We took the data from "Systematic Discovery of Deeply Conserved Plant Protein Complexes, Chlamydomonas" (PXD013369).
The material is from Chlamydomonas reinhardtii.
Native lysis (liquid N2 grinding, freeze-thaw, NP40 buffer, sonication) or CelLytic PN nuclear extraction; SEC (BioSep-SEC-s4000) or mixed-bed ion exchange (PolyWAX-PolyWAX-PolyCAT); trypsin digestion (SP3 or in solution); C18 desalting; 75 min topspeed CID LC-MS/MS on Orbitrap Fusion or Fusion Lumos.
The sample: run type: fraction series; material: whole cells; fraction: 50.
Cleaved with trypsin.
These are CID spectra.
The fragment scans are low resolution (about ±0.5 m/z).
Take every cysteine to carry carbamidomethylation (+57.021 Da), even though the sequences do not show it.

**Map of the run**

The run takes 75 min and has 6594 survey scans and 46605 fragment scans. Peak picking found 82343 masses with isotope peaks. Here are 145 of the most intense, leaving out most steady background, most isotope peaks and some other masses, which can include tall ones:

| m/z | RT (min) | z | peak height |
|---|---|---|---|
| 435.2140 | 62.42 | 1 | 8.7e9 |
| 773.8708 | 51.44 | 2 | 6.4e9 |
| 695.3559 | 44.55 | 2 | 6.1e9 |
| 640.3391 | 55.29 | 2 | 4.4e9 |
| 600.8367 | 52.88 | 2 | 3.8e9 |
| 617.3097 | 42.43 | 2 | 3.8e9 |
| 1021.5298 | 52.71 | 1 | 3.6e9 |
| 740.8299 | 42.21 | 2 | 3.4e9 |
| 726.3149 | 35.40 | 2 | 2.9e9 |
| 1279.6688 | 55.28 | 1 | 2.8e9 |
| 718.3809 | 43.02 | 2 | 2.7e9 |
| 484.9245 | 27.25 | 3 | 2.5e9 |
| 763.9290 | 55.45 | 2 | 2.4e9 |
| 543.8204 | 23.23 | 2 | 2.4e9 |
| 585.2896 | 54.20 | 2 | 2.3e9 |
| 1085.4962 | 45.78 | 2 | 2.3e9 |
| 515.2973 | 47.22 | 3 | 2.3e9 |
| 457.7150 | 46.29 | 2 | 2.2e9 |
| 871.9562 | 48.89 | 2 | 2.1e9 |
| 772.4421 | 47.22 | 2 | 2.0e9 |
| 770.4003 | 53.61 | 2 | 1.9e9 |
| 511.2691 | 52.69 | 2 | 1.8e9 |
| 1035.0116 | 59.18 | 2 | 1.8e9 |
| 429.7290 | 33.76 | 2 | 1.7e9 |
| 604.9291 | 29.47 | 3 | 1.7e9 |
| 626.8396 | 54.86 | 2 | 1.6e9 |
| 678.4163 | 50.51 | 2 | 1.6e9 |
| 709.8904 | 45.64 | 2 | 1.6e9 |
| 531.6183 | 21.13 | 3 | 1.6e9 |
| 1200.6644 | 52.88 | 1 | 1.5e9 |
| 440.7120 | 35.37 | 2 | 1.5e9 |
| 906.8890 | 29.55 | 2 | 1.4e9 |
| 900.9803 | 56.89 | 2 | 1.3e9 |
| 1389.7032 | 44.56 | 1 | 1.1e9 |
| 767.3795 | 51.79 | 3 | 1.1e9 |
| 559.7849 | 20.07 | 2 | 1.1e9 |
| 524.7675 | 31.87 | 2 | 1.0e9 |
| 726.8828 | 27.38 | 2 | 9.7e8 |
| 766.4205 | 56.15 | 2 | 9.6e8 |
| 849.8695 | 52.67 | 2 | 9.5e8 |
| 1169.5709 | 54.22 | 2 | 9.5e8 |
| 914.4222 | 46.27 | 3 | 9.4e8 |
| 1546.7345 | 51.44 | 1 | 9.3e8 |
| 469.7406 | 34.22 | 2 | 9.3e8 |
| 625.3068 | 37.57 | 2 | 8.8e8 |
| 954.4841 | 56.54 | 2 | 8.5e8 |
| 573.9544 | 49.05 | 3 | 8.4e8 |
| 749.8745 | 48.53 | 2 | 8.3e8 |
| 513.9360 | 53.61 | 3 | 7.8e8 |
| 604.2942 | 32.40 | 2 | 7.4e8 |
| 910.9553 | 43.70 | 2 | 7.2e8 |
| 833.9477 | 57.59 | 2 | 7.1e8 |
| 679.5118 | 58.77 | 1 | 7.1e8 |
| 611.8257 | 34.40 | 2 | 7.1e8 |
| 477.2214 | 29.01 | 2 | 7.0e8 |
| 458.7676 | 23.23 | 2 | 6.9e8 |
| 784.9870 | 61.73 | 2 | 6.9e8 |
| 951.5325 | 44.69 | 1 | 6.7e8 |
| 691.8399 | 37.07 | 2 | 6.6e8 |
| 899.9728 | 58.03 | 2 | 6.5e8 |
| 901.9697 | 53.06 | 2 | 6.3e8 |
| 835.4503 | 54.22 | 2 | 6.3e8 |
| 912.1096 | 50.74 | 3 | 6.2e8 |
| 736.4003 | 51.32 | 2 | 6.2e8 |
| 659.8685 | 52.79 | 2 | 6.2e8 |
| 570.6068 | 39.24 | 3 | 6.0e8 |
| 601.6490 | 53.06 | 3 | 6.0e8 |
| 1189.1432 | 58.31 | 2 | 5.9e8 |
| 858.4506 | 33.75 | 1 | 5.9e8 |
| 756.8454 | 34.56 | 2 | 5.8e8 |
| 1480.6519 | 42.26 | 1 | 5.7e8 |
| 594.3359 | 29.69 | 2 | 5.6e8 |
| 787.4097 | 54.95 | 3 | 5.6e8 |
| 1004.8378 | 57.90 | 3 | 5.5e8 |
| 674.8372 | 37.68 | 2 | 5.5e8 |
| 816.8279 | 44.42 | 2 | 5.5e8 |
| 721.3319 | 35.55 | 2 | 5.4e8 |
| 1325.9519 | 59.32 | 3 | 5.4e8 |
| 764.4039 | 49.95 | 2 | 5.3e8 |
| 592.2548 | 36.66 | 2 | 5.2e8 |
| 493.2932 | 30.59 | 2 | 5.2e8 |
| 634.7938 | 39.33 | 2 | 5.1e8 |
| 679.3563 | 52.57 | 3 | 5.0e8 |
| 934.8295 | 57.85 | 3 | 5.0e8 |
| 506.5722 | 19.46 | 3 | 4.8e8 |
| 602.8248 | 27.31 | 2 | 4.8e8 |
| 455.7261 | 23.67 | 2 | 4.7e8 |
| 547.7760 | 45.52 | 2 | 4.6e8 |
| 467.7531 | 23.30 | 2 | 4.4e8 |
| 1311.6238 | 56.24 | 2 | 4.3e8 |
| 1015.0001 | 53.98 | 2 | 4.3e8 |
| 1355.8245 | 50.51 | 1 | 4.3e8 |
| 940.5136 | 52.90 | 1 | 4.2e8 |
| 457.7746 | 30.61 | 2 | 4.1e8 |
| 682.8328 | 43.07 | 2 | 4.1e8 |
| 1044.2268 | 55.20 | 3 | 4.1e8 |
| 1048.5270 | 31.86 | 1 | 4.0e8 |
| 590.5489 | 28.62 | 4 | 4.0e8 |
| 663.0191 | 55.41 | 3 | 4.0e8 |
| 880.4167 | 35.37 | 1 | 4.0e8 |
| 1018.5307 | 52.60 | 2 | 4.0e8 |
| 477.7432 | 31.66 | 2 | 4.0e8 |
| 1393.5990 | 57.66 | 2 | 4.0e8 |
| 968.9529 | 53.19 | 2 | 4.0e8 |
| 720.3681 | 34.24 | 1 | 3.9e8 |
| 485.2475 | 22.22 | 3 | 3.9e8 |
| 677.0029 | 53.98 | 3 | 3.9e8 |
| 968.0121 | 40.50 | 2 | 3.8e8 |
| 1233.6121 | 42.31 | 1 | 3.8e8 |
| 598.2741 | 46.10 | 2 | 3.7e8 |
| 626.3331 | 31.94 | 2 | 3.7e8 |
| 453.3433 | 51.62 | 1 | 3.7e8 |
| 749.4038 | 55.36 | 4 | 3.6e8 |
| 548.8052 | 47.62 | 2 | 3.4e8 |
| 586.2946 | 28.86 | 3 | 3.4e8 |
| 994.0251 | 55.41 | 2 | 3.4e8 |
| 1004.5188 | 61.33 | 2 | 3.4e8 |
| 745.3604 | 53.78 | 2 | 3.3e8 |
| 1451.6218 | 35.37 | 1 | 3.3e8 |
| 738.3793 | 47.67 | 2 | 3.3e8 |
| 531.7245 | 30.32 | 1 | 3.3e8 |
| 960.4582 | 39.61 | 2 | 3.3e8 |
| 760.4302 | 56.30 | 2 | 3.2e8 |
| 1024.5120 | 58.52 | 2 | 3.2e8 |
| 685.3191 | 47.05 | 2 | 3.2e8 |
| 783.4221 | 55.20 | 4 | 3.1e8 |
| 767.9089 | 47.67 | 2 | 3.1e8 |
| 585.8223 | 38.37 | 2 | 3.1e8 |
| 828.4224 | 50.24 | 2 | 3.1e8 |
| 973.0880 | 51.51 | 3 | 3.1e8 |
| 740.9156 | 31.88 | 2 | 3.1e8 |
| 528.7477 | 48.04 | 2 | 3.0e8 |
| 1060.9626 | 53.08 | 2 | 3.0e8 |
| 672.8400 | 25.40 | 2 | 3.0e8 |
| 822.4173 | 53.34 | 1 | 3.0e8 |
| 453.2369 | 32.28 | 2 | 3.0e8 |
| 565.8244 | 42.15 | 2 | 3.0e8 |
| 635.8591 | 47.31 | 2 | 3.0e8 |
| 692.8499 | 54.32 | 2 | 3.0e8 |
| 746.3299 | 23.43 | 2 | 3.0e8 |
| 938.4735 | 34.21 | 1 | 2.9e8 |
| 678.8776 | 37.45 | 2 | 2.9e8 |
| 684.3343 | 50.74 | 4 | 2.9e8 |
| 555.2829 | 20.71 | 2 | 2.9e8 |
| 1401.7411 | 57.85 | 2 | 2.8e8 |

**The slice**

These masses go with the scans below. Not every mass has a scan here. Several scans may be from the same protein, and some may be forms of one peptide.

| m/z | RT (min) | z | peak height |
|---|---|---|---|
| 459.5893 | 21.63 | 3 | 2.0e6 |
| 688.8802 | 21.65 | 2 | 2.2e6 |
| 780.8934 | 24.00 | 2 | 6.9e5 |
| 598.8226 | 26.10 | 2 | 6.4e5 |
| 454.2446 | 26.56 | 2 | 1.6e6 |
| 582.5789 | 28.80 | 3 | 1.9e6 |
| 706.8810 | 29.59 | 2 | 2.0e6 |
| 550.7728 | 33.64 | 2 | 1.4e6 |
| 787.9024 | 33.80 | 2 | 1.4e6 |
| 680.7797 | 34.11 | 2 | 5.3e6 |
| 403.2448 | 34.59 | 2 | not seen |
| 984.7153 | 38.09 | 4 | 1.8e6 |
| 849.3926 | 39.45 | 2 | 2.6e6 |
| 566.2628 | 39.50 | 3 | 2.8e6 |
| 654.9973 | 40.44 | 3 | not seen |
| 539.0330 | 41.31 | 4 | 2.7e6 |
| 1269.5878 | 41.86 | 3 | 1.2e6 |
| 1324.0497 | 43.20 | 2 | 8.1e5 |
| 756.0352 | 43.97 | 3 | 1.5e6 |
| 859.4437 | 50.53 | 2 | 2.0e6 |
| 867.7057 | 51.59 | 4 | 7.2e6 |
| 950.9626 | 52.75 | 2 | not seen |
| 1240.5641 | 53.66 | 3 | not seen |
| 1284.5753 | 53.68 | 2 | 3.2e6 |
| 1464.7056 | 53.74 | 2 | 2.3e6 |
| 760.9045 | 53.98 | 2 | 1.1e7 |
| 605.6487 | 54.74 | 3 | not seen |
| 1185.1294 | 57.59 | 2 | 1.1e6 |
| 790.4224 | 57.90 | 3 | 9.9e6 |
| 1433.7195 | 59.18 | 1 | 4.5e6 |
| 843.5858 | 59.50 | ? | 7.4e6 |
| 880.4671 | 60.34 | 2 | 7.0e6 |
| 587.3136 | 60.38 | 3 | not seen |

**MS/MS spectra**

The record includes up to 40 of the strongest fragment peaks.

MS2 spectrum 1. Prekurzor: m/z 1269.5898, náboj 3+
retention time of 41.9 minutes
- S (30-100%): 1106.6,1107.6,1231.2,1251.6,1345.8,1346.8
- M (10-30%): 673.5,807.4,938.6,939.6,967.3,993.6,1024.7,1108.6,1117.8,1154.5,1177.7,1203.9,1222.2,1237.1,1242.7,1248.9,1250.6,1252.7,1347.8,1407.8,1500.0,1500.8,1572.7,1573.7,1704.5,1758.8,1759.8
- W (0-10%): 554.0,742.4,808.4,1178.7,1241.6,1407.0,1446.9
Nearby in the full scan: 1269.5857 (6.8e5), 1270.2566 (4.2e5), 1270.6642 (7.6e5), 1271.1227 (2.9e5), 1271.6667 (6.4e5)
Identified fragments: 554.0 [y11 2+] | 673.5 [y14 2+] | 742.4 [y7] | 807.4 [b8] | 808.4 [b8 13C] | 938.6 [y9] | 939.6 [y9 13C] | 967.3 [y19 2+] | 993.6 [b10] | 1024.7 [y20 2+] | 1106.6 [y11] | 1107.6 [y11 13C] | 1117.8 [y22 2+] | 1177.7 [y12] | 1178.7 [y12 13C] | 1203.9 [y24 2+] | 1222.2 [b23-H2O 2+] | 1231.2 [b23 2+] | 1345.8 [y14] | 1346.8 [y14 13C] | 1407.0 [y27 2+] | 1446.9 [y15] | 1500.0 [y29 2+] | 1572.7 [b15] | 1573.7 [b15 13C] | 1704.5 [y33 2+] | 1758.8 [b17] | 1759.8 [b17 13C]
Sequences that fit: {"NAGRPPVDADYDEGDADDELDETPAAPAPVAEAAKPR selected as M+1": "90%"}

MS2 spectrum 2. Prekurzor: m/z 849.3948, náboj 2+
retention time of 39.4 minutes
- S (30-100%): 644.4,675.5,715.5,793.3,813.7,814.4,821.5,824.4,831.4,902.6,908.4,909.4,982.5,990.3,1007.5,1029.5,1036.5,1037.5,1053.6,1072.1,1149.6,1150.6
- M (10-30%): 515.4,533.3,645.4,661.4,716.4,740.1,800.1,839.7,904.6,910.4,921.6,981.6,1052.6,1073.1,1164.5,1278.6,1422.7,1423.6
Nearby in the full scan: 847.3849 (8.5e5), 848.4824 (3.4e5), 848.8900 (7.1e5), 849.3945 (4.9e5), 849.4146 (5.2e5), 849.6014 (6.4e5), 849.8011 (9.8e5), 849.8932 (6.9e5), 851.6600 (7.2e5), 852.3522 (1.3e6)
Identified fragments: 515.4 [y4-H2O] | 533.3 [y4] | 661.4 [b6] | 675.5 [y11 2+] | 740.1 [y12 2+] | 793.3 [y6] | 813.7 [y13 2+] | 839.7 [p-H2O 2+] | 904.6 [b8] | 908.4 [y7] | 909.4 [y7 13C] | 1036.5 [y8] | 1037.5 [y8 13C] | 1149.6 [y9] | 1150.6 [y9 13C] | 1164.5 [b10] | 1278.6 [y10] | 1422.7 [b12] | 1423.6 [b12 13C]
Sequences that fit: {"AFEAELKDMEEEQK selected as M+1": "99%"}

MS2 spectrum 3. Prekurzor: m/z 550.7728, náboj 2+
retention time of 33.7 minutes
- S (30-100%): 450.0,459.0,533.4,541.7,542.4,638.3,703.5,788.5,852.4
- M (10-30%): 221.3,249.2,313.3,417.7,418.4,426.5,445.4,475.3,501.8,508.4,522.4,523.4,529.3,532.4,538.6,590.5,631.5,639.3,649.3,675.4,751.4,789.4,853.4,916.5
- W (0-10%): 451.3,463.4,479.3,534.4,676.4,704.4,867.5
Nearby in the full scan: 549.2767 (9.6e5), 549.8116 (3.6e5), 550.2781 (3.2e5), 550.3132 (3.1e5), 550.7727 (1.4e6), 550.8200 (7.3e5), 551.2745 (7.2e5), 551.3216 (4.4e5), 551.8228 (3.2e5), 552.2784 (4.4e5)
Identified fragments: 221.3 [a2] | 249.2 [b2] | 445.4 [b4-H2O] | 463.4 [b4] | 475.3 [y4] | 541.7 [p-H2O 2+] | 638.3 [y5] | 639.3 [y5 13C] | 751.4 [y6] | 852.4 [y7] | 853.4 [y7 13C]
Sequences that fit: {"TFTIYGNER": "99%"}

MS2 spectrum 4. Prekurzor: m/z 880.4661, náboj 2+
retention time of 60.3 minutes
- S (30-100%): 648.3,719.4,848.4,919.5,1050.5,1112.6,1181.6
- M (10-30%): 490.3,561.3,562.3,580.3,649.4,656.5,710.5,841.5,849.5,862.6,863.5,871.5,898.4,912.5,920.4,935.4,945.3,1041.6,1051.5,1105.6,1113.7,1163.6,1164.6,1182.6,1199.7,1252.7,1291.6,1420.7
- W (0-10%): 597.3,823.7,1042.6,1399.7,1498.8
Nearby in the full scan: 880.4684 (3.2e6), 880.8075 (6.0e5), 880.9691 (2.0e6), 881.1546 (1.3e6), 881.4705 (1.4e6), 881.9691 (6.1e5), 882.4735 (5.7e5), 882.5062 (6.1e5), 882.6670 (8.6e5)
Identified fragments: 490.3 [y4] | 561.3 [y5] | 580.3 [b5-NH3] | 597.3 [b5] | 648.3 [y6] | 649.4 [y6 13C] | 710.5 [b6] | 719.4 [y7] | 841.5 [b7] | 848.4 [y8] | 849.5 [y8 13C] | 871.5 [p-H2O 2+] | 912.5 [b8] | 919.5 [y9] | 920.4 [y9 13C] | 1041.6 [b9] | 1042.6 [b9 13C] | 1050.5 [y10] | 1051.5 [y10 13C] | 1112.6 [b10] | 1113.7 [b10 13C] | 1163.6 [y11] | 1164.6 [y11 13C] | 1181.6 [b11-H2O] | 1199.7 [b11] | 1252.7 [b12-H2O] | 1291.6 [y12] | 1399.7 [b13] | 1420.7 [y13] | 1498.8 [b14]
Sequences that fit: {"LLIEQLMAEASAEVSR": "99%"}

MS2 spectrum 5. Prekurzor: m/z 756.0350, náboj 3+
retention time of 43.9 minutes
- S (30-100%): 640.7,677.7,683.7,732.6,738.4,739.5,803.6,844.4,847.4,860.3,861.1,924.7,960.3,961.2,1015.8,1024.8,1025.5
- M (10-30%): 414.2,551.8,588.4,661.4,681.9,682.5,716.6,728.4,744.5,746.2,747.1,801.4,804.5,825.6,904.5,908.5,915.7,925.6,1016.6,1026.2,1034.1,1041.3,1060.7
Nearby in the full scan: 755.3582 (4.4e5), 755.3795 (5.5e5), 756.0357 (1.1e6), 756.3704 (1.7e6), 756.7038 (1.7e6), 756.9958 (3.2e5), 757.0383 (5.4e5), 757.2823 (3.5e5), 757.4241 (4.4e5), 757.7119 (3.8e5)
Identified fragments: 551.8 [y10 2+] | 588.4 [y6] | 640.7 [y17 3+] | 661.4 [b6] | 681.9 [y12 2+] | 683.7 [y18 3+ or b18 3+] | 716.6 [y7] | 732.6 [y19 3+] | 739.5 [y13 2+] | 803.6 [y14 2+] | 844.4 [y8] | 860.3 [y15 2+] | 904.5 [b8 or b15 2+] | 915.7 [y16-H2O 2+] | 924.7 [y16 2+] | 960.3 [y17 2+] | 1024.8 [y18 2+] | 1060.7 [b19 2+]
Sequences that fit: {"AFEAELKDMEEEQKEAVAAK": "99%"}

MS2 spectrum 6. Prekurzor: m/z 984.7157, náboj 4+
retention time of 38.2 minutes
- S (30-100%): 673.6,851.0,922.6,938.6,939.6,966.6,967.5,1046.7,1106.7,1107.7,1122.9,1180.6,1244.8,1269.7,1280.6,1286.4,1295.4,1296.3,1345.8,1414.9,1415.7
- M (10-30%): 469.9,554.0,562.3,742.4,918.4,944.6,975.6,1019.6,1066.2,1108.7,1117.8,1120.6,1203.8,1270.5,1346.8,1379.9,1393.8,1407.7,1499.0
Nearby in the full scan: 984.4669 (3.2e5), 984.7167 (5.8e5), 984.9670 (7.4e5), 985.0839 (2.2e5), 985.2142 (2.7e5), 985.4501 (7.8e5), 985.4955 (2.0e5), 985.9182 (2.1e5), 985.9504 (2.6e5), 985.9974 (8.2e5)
Identified fragments: 469.9 [y9 2+] | 554.0 [y11 2+] | 673.6 [y14 2+] | 742.4 [y7] | 851.0 [b16 2+] | 918.4 [b9-NH3] | 938.6 [y9] | 939.6 [y9 13C] | 1066.2 [b20 2+] | 1106.7 [y11] | 1107.7 [y11 13C] | 1117.8 [y22 2+] | 1122.9 [b21 2+] | 1203.8 [y24 2+] | 1244.8 [b23 2+] | 1269.7 [y37 3+] | 1295.4 [b24 2+] | 1345.8 [y14] | 1346.8 [y14 13C] | 1414.9 [b27 2+] | 1499.0 [b29 2+]
Sequences that fit: {"KNAGRPPVDADYDEGDADDELDETPAAPAPVAEAAKPR selected as M+2": "65%", "KN[Deamidated]AGRPPVDADYDEGDADDELDETPAAPAPVAEAAKPR selected as M+1": "25%"}
A deamidated peptide is hard to tell from a heavier isotope of the unmodified one.

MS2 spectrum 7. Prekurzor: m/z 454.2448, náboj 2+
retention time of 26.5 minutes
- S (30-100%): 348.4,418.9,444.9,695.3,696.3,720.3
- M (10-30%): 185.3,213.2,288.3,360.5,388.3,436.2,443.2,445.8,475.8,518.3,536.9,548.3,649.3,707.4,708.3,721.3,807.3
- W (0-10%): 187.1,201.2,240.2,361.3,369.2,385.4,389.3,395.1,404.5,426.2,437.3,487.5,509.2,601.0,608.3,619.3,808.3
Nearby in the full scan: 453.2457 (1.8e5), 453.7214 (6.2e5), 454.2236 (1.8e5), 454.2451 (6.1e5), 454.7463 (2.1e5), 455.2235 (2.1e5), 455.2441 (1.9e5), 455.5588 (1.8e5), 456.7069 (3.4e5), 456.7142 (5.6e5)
Identified fragments: 185.3 [a2] | 213.2 [b2] | 348.4 [y6 2+] | 388.3 [y4] | 444.9 [p-H2O 2+] | 548.3 [y5] | 695.3 [y6] | 696.3 [y6 13C]
Sequences that fit: {"VIFCAAAR": "98%"}

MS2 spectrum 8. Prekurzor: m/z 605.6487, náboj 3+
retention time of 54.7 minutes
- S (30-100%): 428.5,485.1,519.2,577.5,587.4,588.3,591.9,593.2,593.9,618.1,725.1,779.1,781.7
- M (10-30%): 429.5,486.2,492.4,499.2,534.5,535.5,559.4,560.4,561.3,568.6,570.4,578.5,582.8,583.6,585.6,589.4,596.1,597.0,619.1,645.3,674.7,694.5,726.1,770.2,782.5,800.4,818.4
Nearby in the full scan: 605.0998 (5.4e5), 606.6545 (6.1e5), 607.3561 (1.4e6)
Identified fragments: 428.5 [y4] | 429.5 [y4 13C] | 534.5 [b9 2+] | 559.4 [y5] | 779.1 [y14 2+] | 818.4 [y8]
Sequences that fit: {"AWELFHLVASTMPPSK selected as M+1": "35%"}

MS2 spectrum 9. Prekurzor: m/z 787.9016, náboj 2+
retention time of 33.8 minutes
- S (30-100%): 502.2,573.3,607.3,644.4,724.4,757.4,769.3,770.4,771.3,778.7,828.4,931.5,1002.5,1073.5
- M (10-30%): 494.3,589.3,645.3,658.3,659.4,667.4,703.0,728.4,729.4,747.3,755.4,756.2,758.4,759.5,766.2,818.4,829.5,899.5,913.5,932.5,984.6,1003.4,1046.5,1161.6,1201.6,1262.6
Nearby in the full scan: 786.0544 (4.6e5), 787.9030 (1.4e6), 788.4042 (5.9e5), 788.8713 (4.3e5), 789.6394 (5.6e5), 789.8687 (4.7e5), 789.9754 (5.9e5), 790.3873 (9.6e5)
Identified fragments: 502.2 [y4] | 573.3 [y5] | 644.4 [y6] | 645.3 [y6 13C] | 658.3 [b7-H2O] | 667.4 [y13 2+] | 703.0 [y14 2+] | 747.3 [b8] | 757.4 [y7] | 758.4 [y7 13C] | 778.7 [p-H2O 2+] | 818.4 [b9] | 828.4 [y8] | 829.5 [y8 13C] | 899.5 [y9] | 913.5 [b10-H2O] | 931.5 [b10] | 932.5 [b10 13C] | 1002.5 [b11] | 1003.4 [b11 13C] | 1046.5 [y10] | 1073.5 [b12] | 1161.6 [y11] | 1201.6 [b13] | 1262.6 [y12]
Sequences that fit: {"GLAATDM[Oxidation]AALAAQQAR": "99%"}

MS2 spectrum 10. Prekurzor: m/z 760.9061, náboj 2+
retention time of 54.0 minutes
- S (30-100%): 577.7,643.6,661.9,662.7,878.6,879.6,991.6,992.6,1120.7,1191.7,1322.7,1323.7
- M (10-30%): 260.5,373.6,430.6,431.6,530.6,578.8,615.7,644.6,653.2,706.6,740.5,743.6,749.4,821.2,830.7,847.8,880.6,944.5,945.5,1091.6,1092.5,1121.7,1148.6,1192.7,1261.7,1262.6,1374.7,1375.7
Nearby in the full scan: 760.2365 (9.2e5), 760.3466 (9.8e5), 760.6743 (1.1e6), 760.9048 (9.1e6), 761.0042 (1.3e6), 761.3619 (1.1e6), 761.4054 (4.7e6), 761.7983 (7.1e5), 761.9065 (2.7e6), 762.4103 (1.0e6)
Identified fragments: 373.6 [y3 or y7-H2O 2+] | 643.6 [b6] | 644.6 [b6 13C] | 661.9 [y12 2+] | 706.6 [y6] | 740.5 [b7-H2O] | 878.6 [y8] | 879.6 [y8 13C] | 944.5 [b9] | 945.5 [b9 13C] | 991.6 [y9] | 992.6 [y9 13C] | 1091.6 [b10] | 1092.5 [b10 13C] | 1120.7 [y10] | 1121.7 [y10 13C] | 1148.6 [b11] | 1191.7 [y11] | 1192.7 [y11 13C] | 1261.7 [b12] | 1262.6 [b12 13C] | 1322.7 [y12] | 1323.7 [y12 13C] | 1374.7 [b13] | 1375.7 [b13 13C]
Sequences that fit: {"VVMAELDGEFGILK": "99%"}

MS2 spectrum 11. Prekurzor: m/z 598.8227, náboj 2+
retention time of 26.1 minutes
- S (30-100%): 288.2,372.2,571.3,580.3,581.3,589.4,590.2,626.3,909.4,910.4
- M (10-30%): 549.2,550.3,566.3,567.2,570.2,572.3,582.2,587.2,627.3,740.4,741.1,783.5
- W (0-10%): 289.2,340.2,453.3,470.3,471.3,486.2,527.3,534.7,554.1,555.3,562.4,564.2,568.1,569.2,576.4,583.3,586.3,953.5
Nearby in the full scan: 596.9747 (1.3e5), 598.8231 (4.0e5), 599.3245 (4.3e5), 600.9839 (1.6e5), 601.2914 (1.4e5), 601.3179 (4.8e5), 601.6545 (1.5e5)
Identified fragments: 288.2 [y2] | 555.3 [y10 2+] | 571.3 [y5] | 572.3 [y5 13C] | 626.3 [b6] | 627.3 [b6 13C] | 909.4 [b9] | 910.4 [b9 13C] | 953.5 [y9]
Sequences that fit: {"SRPGIDPADLR": "70%"}

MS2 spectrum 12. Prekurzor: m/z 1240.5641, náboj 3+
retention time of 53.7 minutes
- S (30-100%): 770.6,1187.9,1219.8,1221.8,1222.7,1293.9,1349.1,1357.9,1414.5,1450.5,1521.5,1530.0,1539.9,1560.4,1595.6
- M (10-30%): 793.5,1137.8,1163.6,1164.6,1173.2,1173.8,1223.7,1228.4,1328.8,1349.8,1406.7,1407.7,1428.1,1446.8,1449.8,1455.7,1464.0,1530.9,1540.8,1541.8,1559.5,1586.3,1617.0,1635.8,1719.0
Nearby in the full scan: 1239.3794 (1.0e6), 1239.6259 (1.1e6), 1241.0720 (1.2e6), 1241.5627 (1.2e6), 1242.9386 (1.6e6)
Identified fragments: 793.5 [y6] | 1137.8 [y19 2+] | 1163.6 [y9] | 1173.2 [y20 2+] | 1228.4 [y21-H2O 2+] | 1293.9 [y22 2+] | 1357.9 [y23 2+] | 1406.7 [y11] | 1407.7 [b25 2+] | 1414.5 [y24 2+] | 1446.8 [b13] | 1449.8 [y25 2+] | 1464.0 [b26 2+] | 1530.0 [y26 2+ or b27 2+] | 1586.3 [b28 2+ or y27-H2O 2+] | 1595.6 [y27 2+] | 1635.8 [y13]
Sequences that fit: {"EDASQMCALQIQAEHASTLNDNEEQIMLCIEK": "90%"}

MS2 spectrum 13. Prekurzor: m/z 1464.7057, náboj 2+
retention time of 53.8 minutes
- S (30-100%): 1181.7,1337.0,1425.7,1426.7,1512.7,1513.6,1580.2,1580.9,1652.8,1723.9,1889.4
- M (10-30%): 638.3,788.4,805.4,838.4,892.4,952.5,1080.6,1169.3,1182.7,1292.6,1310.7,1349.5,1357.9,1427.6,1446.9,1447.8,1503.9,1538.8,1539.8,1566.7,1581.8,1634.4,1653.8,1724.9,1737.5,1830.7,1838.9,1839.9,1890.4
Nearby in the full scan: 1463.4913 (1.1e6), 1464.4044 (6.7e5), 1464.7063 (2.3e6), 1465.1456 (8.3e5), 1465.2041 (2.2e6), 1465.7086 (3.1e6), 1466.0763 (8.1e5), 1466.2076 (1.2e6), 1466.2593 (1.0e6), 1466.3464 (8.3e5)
Identified fragments: 638.3 [y5] | 788.4 [b7-NH3] | 805.4 [b7] | 838.4 [y7] | 892.4 [b8] | 952.5 [y8] | 1080.6 [y9] | 1169.3 [y21 2+] | 1181.7 [y10] | 1182.7 [y10 13C] | 1292.6 [y11-H2O or y23 2+] | 1310.7 [y11] | 1357.9 [y24 2+] | 1425.7 [y12] | 1426.7 [y12 13C] | 1503.9 [b14] | 1538.8 [y13] | 1539.8 [y13 13C] | 1652.8 [y14] | 1653.8 [y14 13C] | 1723.9 [y15] | 1724.9 [y15 13C] | 1838.9 [y16] | 1839.9 [y16 13C]
Sequences that fit: {"TLMFVNVSPTDANIDETQNSLQYATR": "99%"}

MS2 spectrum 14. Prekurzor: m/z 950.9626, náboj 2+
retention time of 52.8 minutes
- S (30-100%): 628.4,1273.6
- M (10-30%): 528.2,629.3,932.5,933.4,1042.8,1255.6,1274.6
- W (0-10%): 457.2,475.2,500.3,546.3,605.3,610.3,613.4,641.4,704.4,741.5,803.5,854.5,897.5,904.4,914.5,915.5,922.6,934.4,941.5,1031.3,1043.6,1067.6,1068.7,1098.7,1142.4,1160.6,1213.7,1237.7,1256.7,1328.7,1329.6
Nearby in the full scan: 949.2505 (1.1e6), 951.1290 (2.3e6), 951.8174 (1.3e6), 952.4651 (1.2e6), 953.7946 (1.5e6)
Identified fragments: 610.3 [y6-H2O] | 628.4 [y6] | 629.3 [y6 13C] | 741.5 [y7] | 803.5 [b7] | 854.5 [y8] | 904.4 [a8] | 914.5 [b8-H2O] | 932.5 [b8] | 1098.7 [y10] | 1142.4 [b10-H2O] | 1160.6 [b10] | 1213.7 [y11] | 1255.6 [b11-H2O] | 1256.7 [b11-H2O 13C] | 1273.6 [b11] | 1274.6 [b11 13C] | 1328.7 [y12] | 1329.6 [y12 13C]
Sequences that fit: {"WGDTLDDEDLLPPSVTK": "90%"}

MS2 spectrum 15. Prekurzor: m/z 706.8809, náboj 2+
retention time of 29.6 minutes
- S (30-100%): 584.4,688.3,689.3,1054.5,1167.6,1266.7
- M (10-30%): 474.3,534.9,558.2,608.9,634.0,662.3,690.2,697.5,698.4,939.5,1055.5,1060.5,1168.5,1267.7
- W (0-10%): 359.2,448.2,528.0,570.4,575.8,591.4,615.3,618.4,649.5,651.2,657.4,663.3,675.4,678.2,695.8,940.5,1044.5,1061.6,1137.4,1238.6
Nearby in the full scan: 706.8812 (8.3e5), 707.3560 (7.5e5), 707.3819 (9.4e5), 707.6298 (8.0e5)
Identified fragments: 359.2 [y3] | 474.3 [y4] | 528.0 [b9 2+] | 584.4 [b10 2+] | 608.9 [y10 2+] | 634.0 [b11 2+] | 657.4 [y11 2+] | 939.5 [b8] | 940.5 [b8 13C] | 1054.5 [b9] | 1055.5 [b9 13C] | 1060.5 [y9] | 1061.6 [y9 13C] | 1167.6 [b10] | 1168.5 [b10 13C] | 1238.6 [a11] | 1266.7 [b11] | 1267.7 [b11 13C]
Sequences that fit: {"VPRPPYNDDLVK": "99%"}

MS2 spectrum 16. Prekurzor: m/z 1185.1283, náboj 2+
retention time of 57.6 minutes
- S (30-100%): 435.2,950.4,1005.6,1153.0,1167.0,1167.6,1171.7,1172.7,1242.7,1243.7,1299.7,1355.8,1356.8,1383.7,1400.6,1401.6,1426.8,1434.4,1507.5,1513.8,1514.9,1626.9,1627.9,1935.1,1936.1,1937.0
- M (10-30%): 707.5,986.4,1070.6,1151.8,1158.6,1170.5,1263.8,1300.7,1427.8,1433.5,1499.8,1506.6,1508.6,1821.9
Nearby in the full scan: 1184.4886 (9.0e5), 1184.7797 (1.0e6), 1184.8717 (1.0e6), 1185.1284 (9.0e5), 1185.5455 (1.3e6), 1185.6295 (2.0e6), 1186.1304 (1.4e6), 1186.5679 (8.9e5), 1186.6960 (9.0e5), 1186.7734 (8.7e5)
Identified fragments: 435.2 [y3] | 1070.6 [y8] | 1171.7 [y9] | 1172.7 [y9 13C] | 1242.7 [y10] | 1243.7 [y10 13C] | 1299.7 [b14] | 1300.7 [b14 13C] | 1355.8 [y11] | 1356.8 [y11 13C] | 1426.8 [y12] | 1427.8 [y12 13C] | 1513.8 [y13] | 1514.9 [y13 13C] | 1626.9 [y14] | 1627.9 [y14 13C] | 1821.9 [b18] | 1935.1 [b19] | 1936.1 [b19 13C]
Sequences that fit: {"SLSALGDVISALATEQQHIPYR": "90%"}

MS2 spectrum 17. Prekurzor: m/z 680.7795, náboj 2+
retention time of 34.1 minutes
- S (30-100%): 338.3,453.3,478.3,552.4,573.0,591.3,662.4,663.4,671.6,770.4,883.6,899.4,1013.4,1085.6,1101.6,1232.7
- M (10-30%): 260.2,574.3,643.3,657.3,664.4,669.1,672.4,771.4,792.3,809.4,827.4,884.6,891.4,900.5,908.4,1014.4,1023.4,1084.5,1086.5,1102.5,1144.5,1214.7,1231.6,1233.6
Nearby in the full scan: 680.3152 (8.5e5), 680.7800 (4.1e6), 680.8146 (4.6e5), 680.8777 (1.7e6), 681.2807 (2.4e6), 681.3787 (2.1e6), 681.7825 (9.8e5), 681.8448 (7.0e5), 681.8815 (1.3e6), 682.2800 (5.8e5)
Identified fragments: 338.3 [y2] | 453.3 [y3] | 552.4 [y4] | 573.0 [y9 2+] | 574.3 [b5-NH3] | 591.3 [b5] | 671.6 [p-H2O 2+] | 770.4 [y6] | 771.4 [y6 13C] | 792.3 [b7-NH3] | 809.4 [b7] | 891.4 [b8-NH3] | 899.4 [y7] | 900.5 [y7 13C] | 908.4 [b8] | 1013.4 [y8] | 1014.4 [y8 13C] | 1023.4 [b9] | 1144.5 [y9]
Sequences that fit: {"TDMNESMVDYR": "99%"}

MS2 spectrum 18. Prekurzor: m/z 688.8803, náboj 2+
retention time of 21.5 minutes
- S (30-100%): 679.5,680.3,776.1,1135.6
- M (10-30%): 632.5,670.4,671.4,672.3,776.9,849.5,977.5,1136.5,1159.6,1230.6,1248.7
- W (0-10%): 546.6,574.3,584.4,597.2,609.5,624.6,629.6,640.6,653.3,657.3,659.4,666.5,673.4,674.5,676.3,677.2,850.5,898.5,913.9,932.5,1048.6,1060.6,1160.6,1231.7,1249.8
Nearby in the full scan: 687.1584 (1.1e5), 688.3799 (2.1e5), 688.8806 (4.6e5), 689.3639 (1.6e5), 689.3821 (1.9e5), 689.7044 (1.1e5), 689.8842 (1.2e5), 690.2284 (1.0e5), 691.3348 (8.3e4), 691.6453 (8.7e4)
Identified fragments: 574.3 [y5] | 657.3 [b6-H2O] | 679.5 [p-H2O 2+] | 849.5 [y7] | 850.5 [y7 13C] | 932.5 [b8] | 977.5 [y8] | 1048.6 [y9] | 1060.6 [b9] | 1135.6 [y10] | 1136.5 [y10 13C] | 1159.6 [b10] | 1160.6 [b10 13C] | 1230.6 [b11] | 1248.7 [y11] | 1249.8 [y11 13C]
Sequences that fit: {"KLSAQFQEQVAK": "99%"}

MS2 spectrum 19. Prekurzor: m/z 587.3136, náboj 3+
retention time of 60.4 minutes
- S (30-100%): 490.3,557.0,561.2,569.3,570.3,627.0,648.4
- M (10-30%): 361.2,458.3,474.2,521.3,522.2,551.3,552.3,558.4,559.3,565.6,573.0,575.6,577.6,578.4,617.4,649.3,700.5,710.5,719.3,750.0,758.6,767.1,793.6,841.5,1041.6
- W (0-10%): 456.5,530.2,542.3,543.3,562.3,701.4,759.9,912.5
The same neutral mass as scan 4, in a different charge state and at about the same time. Shared peaks include scan 4's b6, b7, b8, b9, y4, y5, y6 and y7.
Identified fragments: 361.2 [y3] | 490.3 [y4] | 521.3 [b9 2+] | 543.3 [y5-H2O] | 557.0 [b10 2+] | 561.2 [y5] | 562.3 [y5 13C] | 627.0 [b12-H2O 2+] | 648.4 [y6] | 649.3 [y6 13C] | 700.5 [b13 2+] | 710.5 [b6] | 719.3 [y7] | 750.0 [b14 2+] | 793.6 [b15 2+] | 841.5 [b7] | 912.5 [b8] | 1041.6 [b9]
Sequences that fit: {"LLIEQLMAEASAEVSR": "99%"}

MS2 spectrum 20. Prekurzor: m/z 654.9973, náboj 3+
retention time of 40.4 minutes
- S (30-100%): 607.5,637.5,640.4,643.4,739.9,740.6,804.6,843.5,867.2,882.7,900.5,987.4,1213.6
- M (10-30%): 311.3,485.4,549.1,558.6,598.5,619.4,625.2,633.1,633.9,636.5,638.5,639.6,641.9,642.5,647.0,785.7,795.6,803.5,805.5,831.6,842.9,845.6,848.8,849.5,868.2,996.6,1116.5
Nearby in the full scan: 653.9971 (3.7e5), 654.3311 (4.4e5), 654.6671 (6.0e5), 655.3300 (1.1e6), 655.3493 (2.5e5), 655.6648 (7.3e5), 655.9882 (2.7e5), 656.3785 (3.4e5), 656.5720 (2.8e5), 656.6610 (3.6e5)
Identified fragments: 485.4 [b5] | 549.1 [y9 2+] | 641.9 [y11 2+] | 739.9 [y13 2+] | 785.7 [b15-H2O 2+] | 795.6 [y14-H2O 2+] | 804.6 [y14 2+] | 842.9 [b16-H2O 2+] | 849.5 [b9-H2O] | 867.2 [b9] | 868.2 [b9 13C] | 882.7 [y16 2+] | 996.6 [b10]
Sequences that fit: {"QAGVEPVADEHILLDDNK": "90%"}

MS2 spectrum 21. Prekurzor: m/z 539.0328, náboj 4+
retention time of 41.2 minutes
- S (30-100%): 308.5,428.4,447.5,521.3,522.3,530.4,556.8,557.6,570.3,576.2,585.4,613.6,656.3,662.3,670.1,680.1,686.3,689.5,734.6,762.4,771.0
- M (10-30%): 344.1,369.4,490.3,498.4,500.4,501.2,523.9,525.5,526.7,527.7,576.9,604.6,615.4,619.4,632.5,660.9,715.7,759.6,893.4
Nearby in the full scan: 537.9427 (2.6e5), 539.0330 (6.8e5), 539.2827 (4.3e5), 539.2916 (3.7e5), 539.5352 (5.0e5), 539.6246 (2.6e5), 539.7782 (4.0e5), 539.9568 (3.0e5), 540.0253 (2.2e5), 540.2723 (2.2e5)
Identified fragments: 344.1 [y6 2+] | 369.4 [y3] | 428.4 [b4] | 490.3 [b13 3+] | 498.4 [y4] | 500.4 [b9 2+] | 521.3 [y9 2+] | 523.9 [b14 3+] | 556.8 [b10 2+] | 576.2 [y15 3+] | 585.4 [y5] | 604.6 [b11-H2O 2+] | 613.6 [b11 2+] | 619.4 [b6-NH3] | 670.1 [b12 2+] | 686.3 [y6] | 734.6 [b13 2+] | 759.6 [y13 2+] | 893.4 [b16 2+]
Sequences that fit: {"VRGDAHSYLLILETSEGHR": "99%"}

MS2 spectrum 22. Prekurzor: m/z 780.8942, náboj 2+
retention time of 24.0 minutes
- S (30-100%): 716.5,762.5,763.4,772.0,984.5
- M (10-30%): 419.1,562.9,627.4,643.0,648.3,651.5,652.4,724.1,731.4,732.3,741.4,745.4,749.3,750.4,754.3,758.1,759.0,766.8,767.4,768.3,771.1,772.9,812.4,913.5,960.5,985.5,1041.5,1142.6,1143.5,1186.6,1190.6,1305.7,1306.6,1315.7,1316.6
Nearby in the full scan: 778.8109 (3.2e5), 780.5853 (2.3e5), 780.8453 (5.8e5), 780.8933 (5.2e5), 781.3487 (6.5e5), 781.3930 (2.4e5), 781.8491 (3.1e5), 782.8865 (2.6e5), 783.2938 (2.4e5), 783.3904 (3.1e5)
Identified fragments: 731.4 [y6] | 772.0 [p-H2O 2+] | 812.4 [b8-H2O] | 960.5 [y9] | 1041.5 [y10-H2O] | 1186.6 [b11] | 1190.6 [y11] | 1305.7 [y12] | 1306.6 [y12 13C] | 1315.7 [b12] | 1316.6 [b12 13C]
Sequences that fit: {"VRDMVTAGQVEEAR": "90%"}

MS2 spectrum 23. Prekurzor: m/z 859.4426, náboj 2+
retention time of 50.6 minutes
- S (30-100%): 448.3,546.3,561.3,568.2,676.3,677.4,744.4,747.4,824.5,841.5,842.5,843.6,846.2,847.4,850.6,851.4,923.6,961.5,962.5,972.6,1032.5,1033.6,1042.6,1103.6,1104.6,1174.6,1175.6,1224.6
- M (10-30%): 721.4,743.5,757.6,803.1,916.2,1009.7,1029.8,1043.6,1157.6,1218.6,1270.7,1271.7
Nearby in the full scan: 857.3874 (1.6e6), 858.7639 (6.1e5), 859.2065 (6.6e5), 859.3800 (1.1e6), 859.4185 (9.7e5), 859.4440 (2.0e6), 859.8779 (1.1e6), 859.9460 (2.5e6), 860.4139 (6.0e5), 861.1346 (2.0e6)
Identified fragments: 448.3 [y3] | 561.3 [y4] | 676.3 [y5] | 677.4 [y5 13C] | 743.5 [y14-H2O 2+] | 747.4 [y6] | 757.6 [b8] | 803.1 [y15 2+] | 850.6 [p-H2O 2+] | 961.5 [y8] | 962.5 [y8 13C] | 1032.5 [y9] | 1033.6 [y9 13C] | 1042.6 [b11] | 1103.6 [y10] | 1104.6 [y10 13C] | 1157.6 [b12] | 1174.6 [y11] | 1175.6 [y11 13C] | 1270.7 [b13] | 1271.7 [b13 13C]
Sequences that fit: {"ITESIAAADVADICLR": "99%"}

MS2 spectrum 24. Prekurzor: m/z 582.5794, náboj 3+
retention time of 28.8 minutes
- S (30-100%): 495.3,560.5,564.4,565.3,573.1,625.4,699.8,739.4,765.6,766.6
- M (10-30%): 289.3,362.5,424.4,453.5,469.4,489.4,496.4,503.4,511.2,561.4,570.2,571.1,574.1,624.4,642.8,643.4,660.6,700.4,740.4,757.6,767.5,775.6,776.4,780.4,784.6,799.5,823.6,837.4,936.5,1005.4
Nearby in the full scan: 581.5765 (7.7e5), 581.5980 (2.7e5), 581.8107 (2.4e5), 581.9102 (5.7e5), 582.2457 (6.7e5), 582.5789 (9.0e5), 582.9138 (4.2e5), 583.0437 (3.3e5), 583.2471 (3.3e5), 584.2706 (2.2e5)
Identified fragments: 289.3 [y2] | 362.5 [y5 2+] | 469.4 [y7 2+] | 503.4 [b9-H2O 2+] | 560.5 [y4] | 573.1 [b5-H2O] | 642.8 [y10 2+] | 699.8 [y11 2+] | 765.6 [y12 2+]
Sequences that fit: {"TDMNESMVDYRDNR": "99%"}

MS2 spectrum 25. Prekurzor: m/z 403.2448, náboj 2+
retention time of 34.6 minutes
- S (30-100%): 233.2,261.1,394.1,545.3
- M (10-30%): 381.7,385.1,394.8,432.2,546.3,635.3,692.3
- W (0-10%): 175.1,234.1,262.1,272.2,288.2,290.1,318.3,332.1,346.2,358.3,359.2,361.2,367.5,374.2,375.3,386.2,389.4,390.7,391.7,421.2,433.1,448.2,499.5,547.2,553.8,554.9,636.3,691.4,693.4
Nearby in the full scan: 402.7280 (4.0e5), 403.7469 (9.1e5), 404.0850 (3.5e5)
Identified fragments: 233.2 [a2] | 261.1 [b2] | 262.1 [y2] | 346.2 [a3] | 361.2 [y3] | 374.2 [b3] | 394.1 [p-H2O 2+] | 432.2 [y4] | 433.1 [y4 13C] | 545.3 [y5] | 546.3 [y5 13C] | 692.3 [y6] | 693.4 [y6 13C]
Sequences that fit: {"IFLAVDK": "99%"}

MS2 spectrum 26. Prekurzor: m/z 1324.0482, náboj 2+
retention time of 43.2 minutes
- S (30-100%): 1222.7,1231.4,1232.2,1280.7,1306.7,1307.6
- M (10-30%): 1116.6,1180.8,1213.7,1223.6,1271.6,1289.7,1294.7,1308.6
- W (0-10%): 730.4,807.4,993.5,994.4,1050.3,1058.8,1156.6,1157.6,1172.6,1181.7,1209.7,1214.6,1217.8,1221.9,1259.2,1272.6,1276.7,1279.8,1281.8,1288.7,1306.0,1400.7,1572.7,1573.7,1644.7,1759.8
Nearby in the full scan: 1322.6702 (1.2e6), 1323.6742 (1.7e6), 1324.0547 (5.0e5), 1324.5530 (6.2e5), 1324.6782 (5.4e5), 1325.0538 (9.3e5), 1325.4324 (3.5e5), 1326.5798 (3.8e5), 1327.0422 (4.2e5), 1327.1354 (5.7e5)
Identified fragments: 807.4 [b8] | 993.5 [b10] | 1058.8 [b20 2+] | 1156.6 [b11] | 1172.6 [y11-H2O] | 1222.7 [y23-H2O 2+] | 1231.4 [y23 2+ or b23 2+] | 1271.6 [b12] | 1272.6 [b12 13C] | 1279.8 [b24 2+] | 1400.7 [b13] | 1572.7 [b15] | 1573.7 [b15 13C]
Sequences that fit: {"NAGRPPVDADYDEGDADDELDETPA": "90%"}

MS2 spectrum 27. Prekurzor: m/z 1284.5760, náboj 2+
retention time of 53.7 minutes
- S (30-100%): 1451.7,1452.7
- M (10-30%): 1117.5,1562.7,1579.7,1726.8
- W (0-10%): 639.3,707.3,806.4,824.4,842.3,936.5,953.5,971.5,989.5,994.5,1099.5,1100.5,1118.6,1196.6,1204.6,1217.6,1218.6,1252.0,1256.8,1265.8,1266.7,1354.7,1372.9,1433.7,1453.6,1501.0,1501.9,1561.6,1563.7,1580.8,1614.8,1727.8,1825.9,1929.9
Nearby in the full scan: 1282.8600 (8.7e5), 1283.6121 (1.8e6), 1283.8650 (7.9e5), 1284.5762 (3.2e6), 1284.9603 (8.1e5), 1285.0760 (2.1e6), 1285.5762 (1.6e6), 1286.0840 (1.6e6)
Identified fragments: 639.3 [y5] | 824.4 [b7-H2O] | 842.3 [b7] | 971.5 [b8-H2O] | 989.5 [b8] | 1099.5 [b9-H2O] | 1117.5 [b9] | 1118.6 [b9 13C] | 1433.7 [y13-H2O] | 1451.7 [y13] | 1452.7 [y13 13C] | 1562.7 [y14-NH3] | 1563.7 [y14-NH3 13C] | 1579.7 [y14] | 1580.8 [y14 13C] | 1726.8 [y15] | 1727.8 [y15 13C] | 1825.9 [y16] | 1929.9 [b17]
Sequences that fit: {"EYSFDTVFQPGTSQDQVFEDTK": "90%"}

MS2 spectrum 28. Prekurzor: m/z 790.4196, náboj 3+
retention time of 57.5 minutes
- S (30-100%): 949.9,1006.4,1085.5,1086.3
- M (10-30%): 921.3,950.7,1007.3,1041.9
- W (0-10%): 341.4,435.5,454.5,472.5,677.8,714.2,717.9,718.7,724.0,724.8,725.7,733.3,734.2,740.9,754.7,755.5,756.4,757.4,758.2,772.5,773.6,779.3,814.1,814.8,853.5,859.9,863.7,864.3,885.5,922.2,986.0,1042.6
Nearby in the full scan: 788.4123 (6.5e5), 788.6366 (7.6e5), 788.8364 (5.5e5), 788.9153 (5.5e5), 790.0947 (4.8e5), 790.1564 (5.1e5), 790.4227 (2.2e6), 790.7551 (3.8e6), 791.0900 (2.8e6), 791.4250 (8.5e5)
Identified fragments: 717.9 [y20-H2O 3+] | 757.4 [y13 2+] | 814.1 [y14 2+] | 863.7 [y15 2+] | 921.3 [y16 2+] | 949.9 [y17 2+] | 1006.4 [y18 2+] | 1041.9 [y19 2+] | 1085.5 [y20 2+]
Sequences that fit: {"SLSALGDVISALATEQQHIPYR": "90%"}

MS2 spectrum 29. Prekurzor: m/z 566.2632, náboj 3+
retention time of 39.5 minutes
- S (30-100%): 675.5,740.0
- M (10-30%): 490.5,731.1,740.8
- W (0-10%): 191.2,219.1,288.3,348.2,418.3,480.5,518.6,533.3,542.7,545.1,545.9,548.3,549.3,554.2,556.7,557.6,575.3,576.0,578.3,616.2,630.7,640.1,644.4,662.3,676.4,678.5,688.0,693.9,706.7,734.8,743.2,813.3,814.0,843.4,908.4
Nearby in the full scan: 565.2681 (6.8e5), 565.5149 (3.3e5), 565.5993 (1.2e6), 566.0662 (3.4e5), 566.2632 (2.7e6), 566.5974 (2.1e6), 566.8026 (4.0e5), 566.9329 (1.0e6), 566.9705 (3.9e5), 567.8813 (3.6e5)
Against scan 5, the neutral mass is about 569.32 Da lighter. Moved by the same mass, divided by the ion's charge: that scan's y15 2+ to 575.3 (y9 2+ here), y16 2+ to 640.1 (y10 2+ here), y17 2+ to 675.5 (y11 2+ here), y18 2+ to 740.0 (y12 2+ here).
Identified fragments: 191.2 [a2] | 219.1 [b2] | 348.2 [b3] | 533.3 [y4] | 548.3 [b5] | 549.3 [b5 13C] | 575.3 [y9 2+] | 640.1 [y10 2+] | 662.3 [y5] | 675.5 [y11 2+] | 731.1 [y12-H2O 2+] | 740.0 [y12 2+] | 813.3 [y13 2+] | 908.4 [y7]
Sequences that fit: {"AFEAELKDMEEEQK": "99%"}

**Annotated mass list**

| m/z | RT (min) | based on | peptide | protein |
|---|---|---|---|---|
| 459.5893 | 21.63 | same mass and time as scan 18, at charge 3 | KLSAQFQEQVAK | Proton pump-interactor 1 (A0A2K3DYI3) |
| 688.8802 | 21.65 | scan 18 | KLSAQFQEQVAK | Proton pump-interactor 1 (A0A2K3DYI3) |
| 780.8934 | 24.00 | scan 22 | VRDMVTAGQVEEAR | Proton pump-interactor 1 (A0A2K3DYI3) |
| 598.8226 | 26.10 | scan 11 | SRPGIDPADLR (uncertain) | NAD(P)-binding domain-containing protein (A0A2K3D072), if the peptide is right |
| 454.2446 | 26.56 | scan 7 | VIFCAAAR | NAD(P)-binding domain-containing protein (A0A2K3D072) |
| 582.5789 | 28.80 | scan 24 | TDMNESMVDYRDNR | Proton pump-interactor 1 (A0A2K3DYI3) |
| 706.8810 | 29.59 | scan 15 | VPRPPYNDDLVK | Proton pump-interactor 1 (A0A2K3DYI3) |
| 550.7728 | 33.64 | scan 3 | TFTIYGNER | Uncharacterized protein (A0A2K3DNX1) |
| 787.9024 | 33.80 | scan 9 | GLAATDM[Oxidation]AALAAQQAR | NAD(P)-binding domain-containing protein (A0A2K3D072) |
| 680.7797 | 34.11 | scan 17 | TDMNESMVDYR | Proton pump-interactor 1 (A0A2K3DYI3) |
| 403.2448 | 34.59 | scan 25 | IFLAVDK | Eukaryotic translation initiation factor 3 subunit G (A0A2K3DN75) |
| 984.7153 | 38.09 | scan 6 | KNAGRPPVDADYDEGDADDELDETPAAPAPVAEAAKPR selected as M+2 (uncertain) | Proton pump-interactor 1 (A0A2K3DYI3) |
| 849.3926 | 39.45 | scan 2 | AFEAELKDMEEEQK selected as M+1 | Proton pump-interactor 1 (A0A2K3DYI3) |
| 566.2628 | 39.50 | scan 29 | AFEAELKDMEEEQK | Proton pump-interactor 1 (A0A2K3DYI3) |
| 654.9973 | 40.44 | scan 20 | QAGVEPVADEHILLDDNK | Uncharacterized protein (A0A2K3DNX1) |
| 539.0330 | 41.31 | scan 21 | VRGDAHSYLLILETSEGHR | NAD(P)-binding domain-containing protein (A0A2K3D072) |
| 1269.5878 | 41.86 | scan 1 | NAGRPPVDADYDEGDADDELDETPAAPAPVAEAAKPR selected as M+1 | Proton pump-interactor 1 (A0A2K3DYI3) |
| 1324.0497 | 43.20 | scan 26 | NAGRPPVDADYDEGDADDELDETPA | Proton pump-interactor 1 (A0A2K3DYI3) |
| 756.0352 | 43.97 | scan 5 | AFEAELKDMEEEQKEAVAAK | Proton pump-interactor 1 (A0A2K3DYI3) |
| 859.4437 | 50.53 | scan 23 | ITESIAAADVADICLR | NAD(P)-binding domain-containing protein (A0A2K3D072) |
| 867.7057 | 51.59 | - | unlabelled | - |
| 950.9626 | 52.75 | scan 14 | WGDTLDDEDLLPPSVTK | Eukaryotic translation initiation factor 3 subunit G (A0A2K3DN75) |
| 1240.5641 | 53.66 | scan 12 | EDASQMCALQIQAEHASTLNDNEEQIMLCIEK | Uncharacterized protein (A0A2K3DNX1) |
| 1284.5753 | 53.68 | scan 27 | EYSFDTVFQPGTSQDQVFEDTK | Uncharacterized protein (A0A2K3DNX1) |
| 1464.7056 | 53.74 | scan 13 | TLMFVNVSPTDANIDETQNSLQYATR | Uncharacterized protein (A0A2K3DNX1) |
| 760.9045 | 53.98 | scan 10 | VVMAELDGEFGILK | Proton pump-interactor 1 (A0A2K3DYI3) |
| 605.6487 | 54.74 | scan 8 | AWELFHLVASTMPPSK selected as M+1 (only a guess) | Uncharacterized protein (A0A2K3DNX1), if the peptide is right |
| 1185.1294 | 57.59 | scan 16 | SLSALGDVISALATEQQHIPYR | Uncharacterized protein (A0A2K3DNX1) |
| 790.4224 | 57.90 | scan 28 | SLSALGDVISALATEQQHIPYR | Uncharacterized protein (A0A2K3DNX1) |
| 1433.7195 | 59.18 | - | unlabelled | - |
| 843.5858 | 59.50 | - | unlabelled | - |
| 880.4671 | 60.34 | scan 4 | LLIEQLMAEASAEVSR | Proton pump-interactor 1 (A0A2K3DYI3) |
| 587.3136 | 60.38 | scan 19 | LLIEQLMAEASAEVSR | Proton pump-interactor 1 (A0A2K3DYI3) |

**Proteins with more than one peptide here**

- Scans 1, 2, 4, 5, 6, 10, 15, 17, 18, 19, 22, 24, 26 and 29: 12 peptides of Proton pump-interactor 1 (CHLRE_03g194350v5, A0A2K3DYI3). These scans cover residues 70-93, 228-241, 260-279, 291-304, 310-323 and 407-460 of its 652 residues.
- Scans 3, 12, 13, 16, 20, 27 and 28: 6 peptides of Uncharacterized protein (CHLRE_06g278125v5, A0A2K3DNX1). These scans cover residues 294-311, 375-406, 895-916, 941-949, 1113-1134 and 1152-1177 of its 1238 residues. Scan 8 may belong here too.
- Scans 7, 9, 21 and 23: 4 peptides of NAD(P)-binding domain-containing protein (CHLRE_13g578650v5, A0A2K3D072). These scans cover residues 215-222, 362-380, 441-456 and 543-558 of its 610 residues. Scan 11 may belong here too.
- Scans 14 and 25: 2 peptides of Eukaryotic translation initiation factor 3 subunit G (CHLRE_06g269450v5, A0A2K3DN75). These scans cover residues 9-25 and 230-236 of its 283 residues.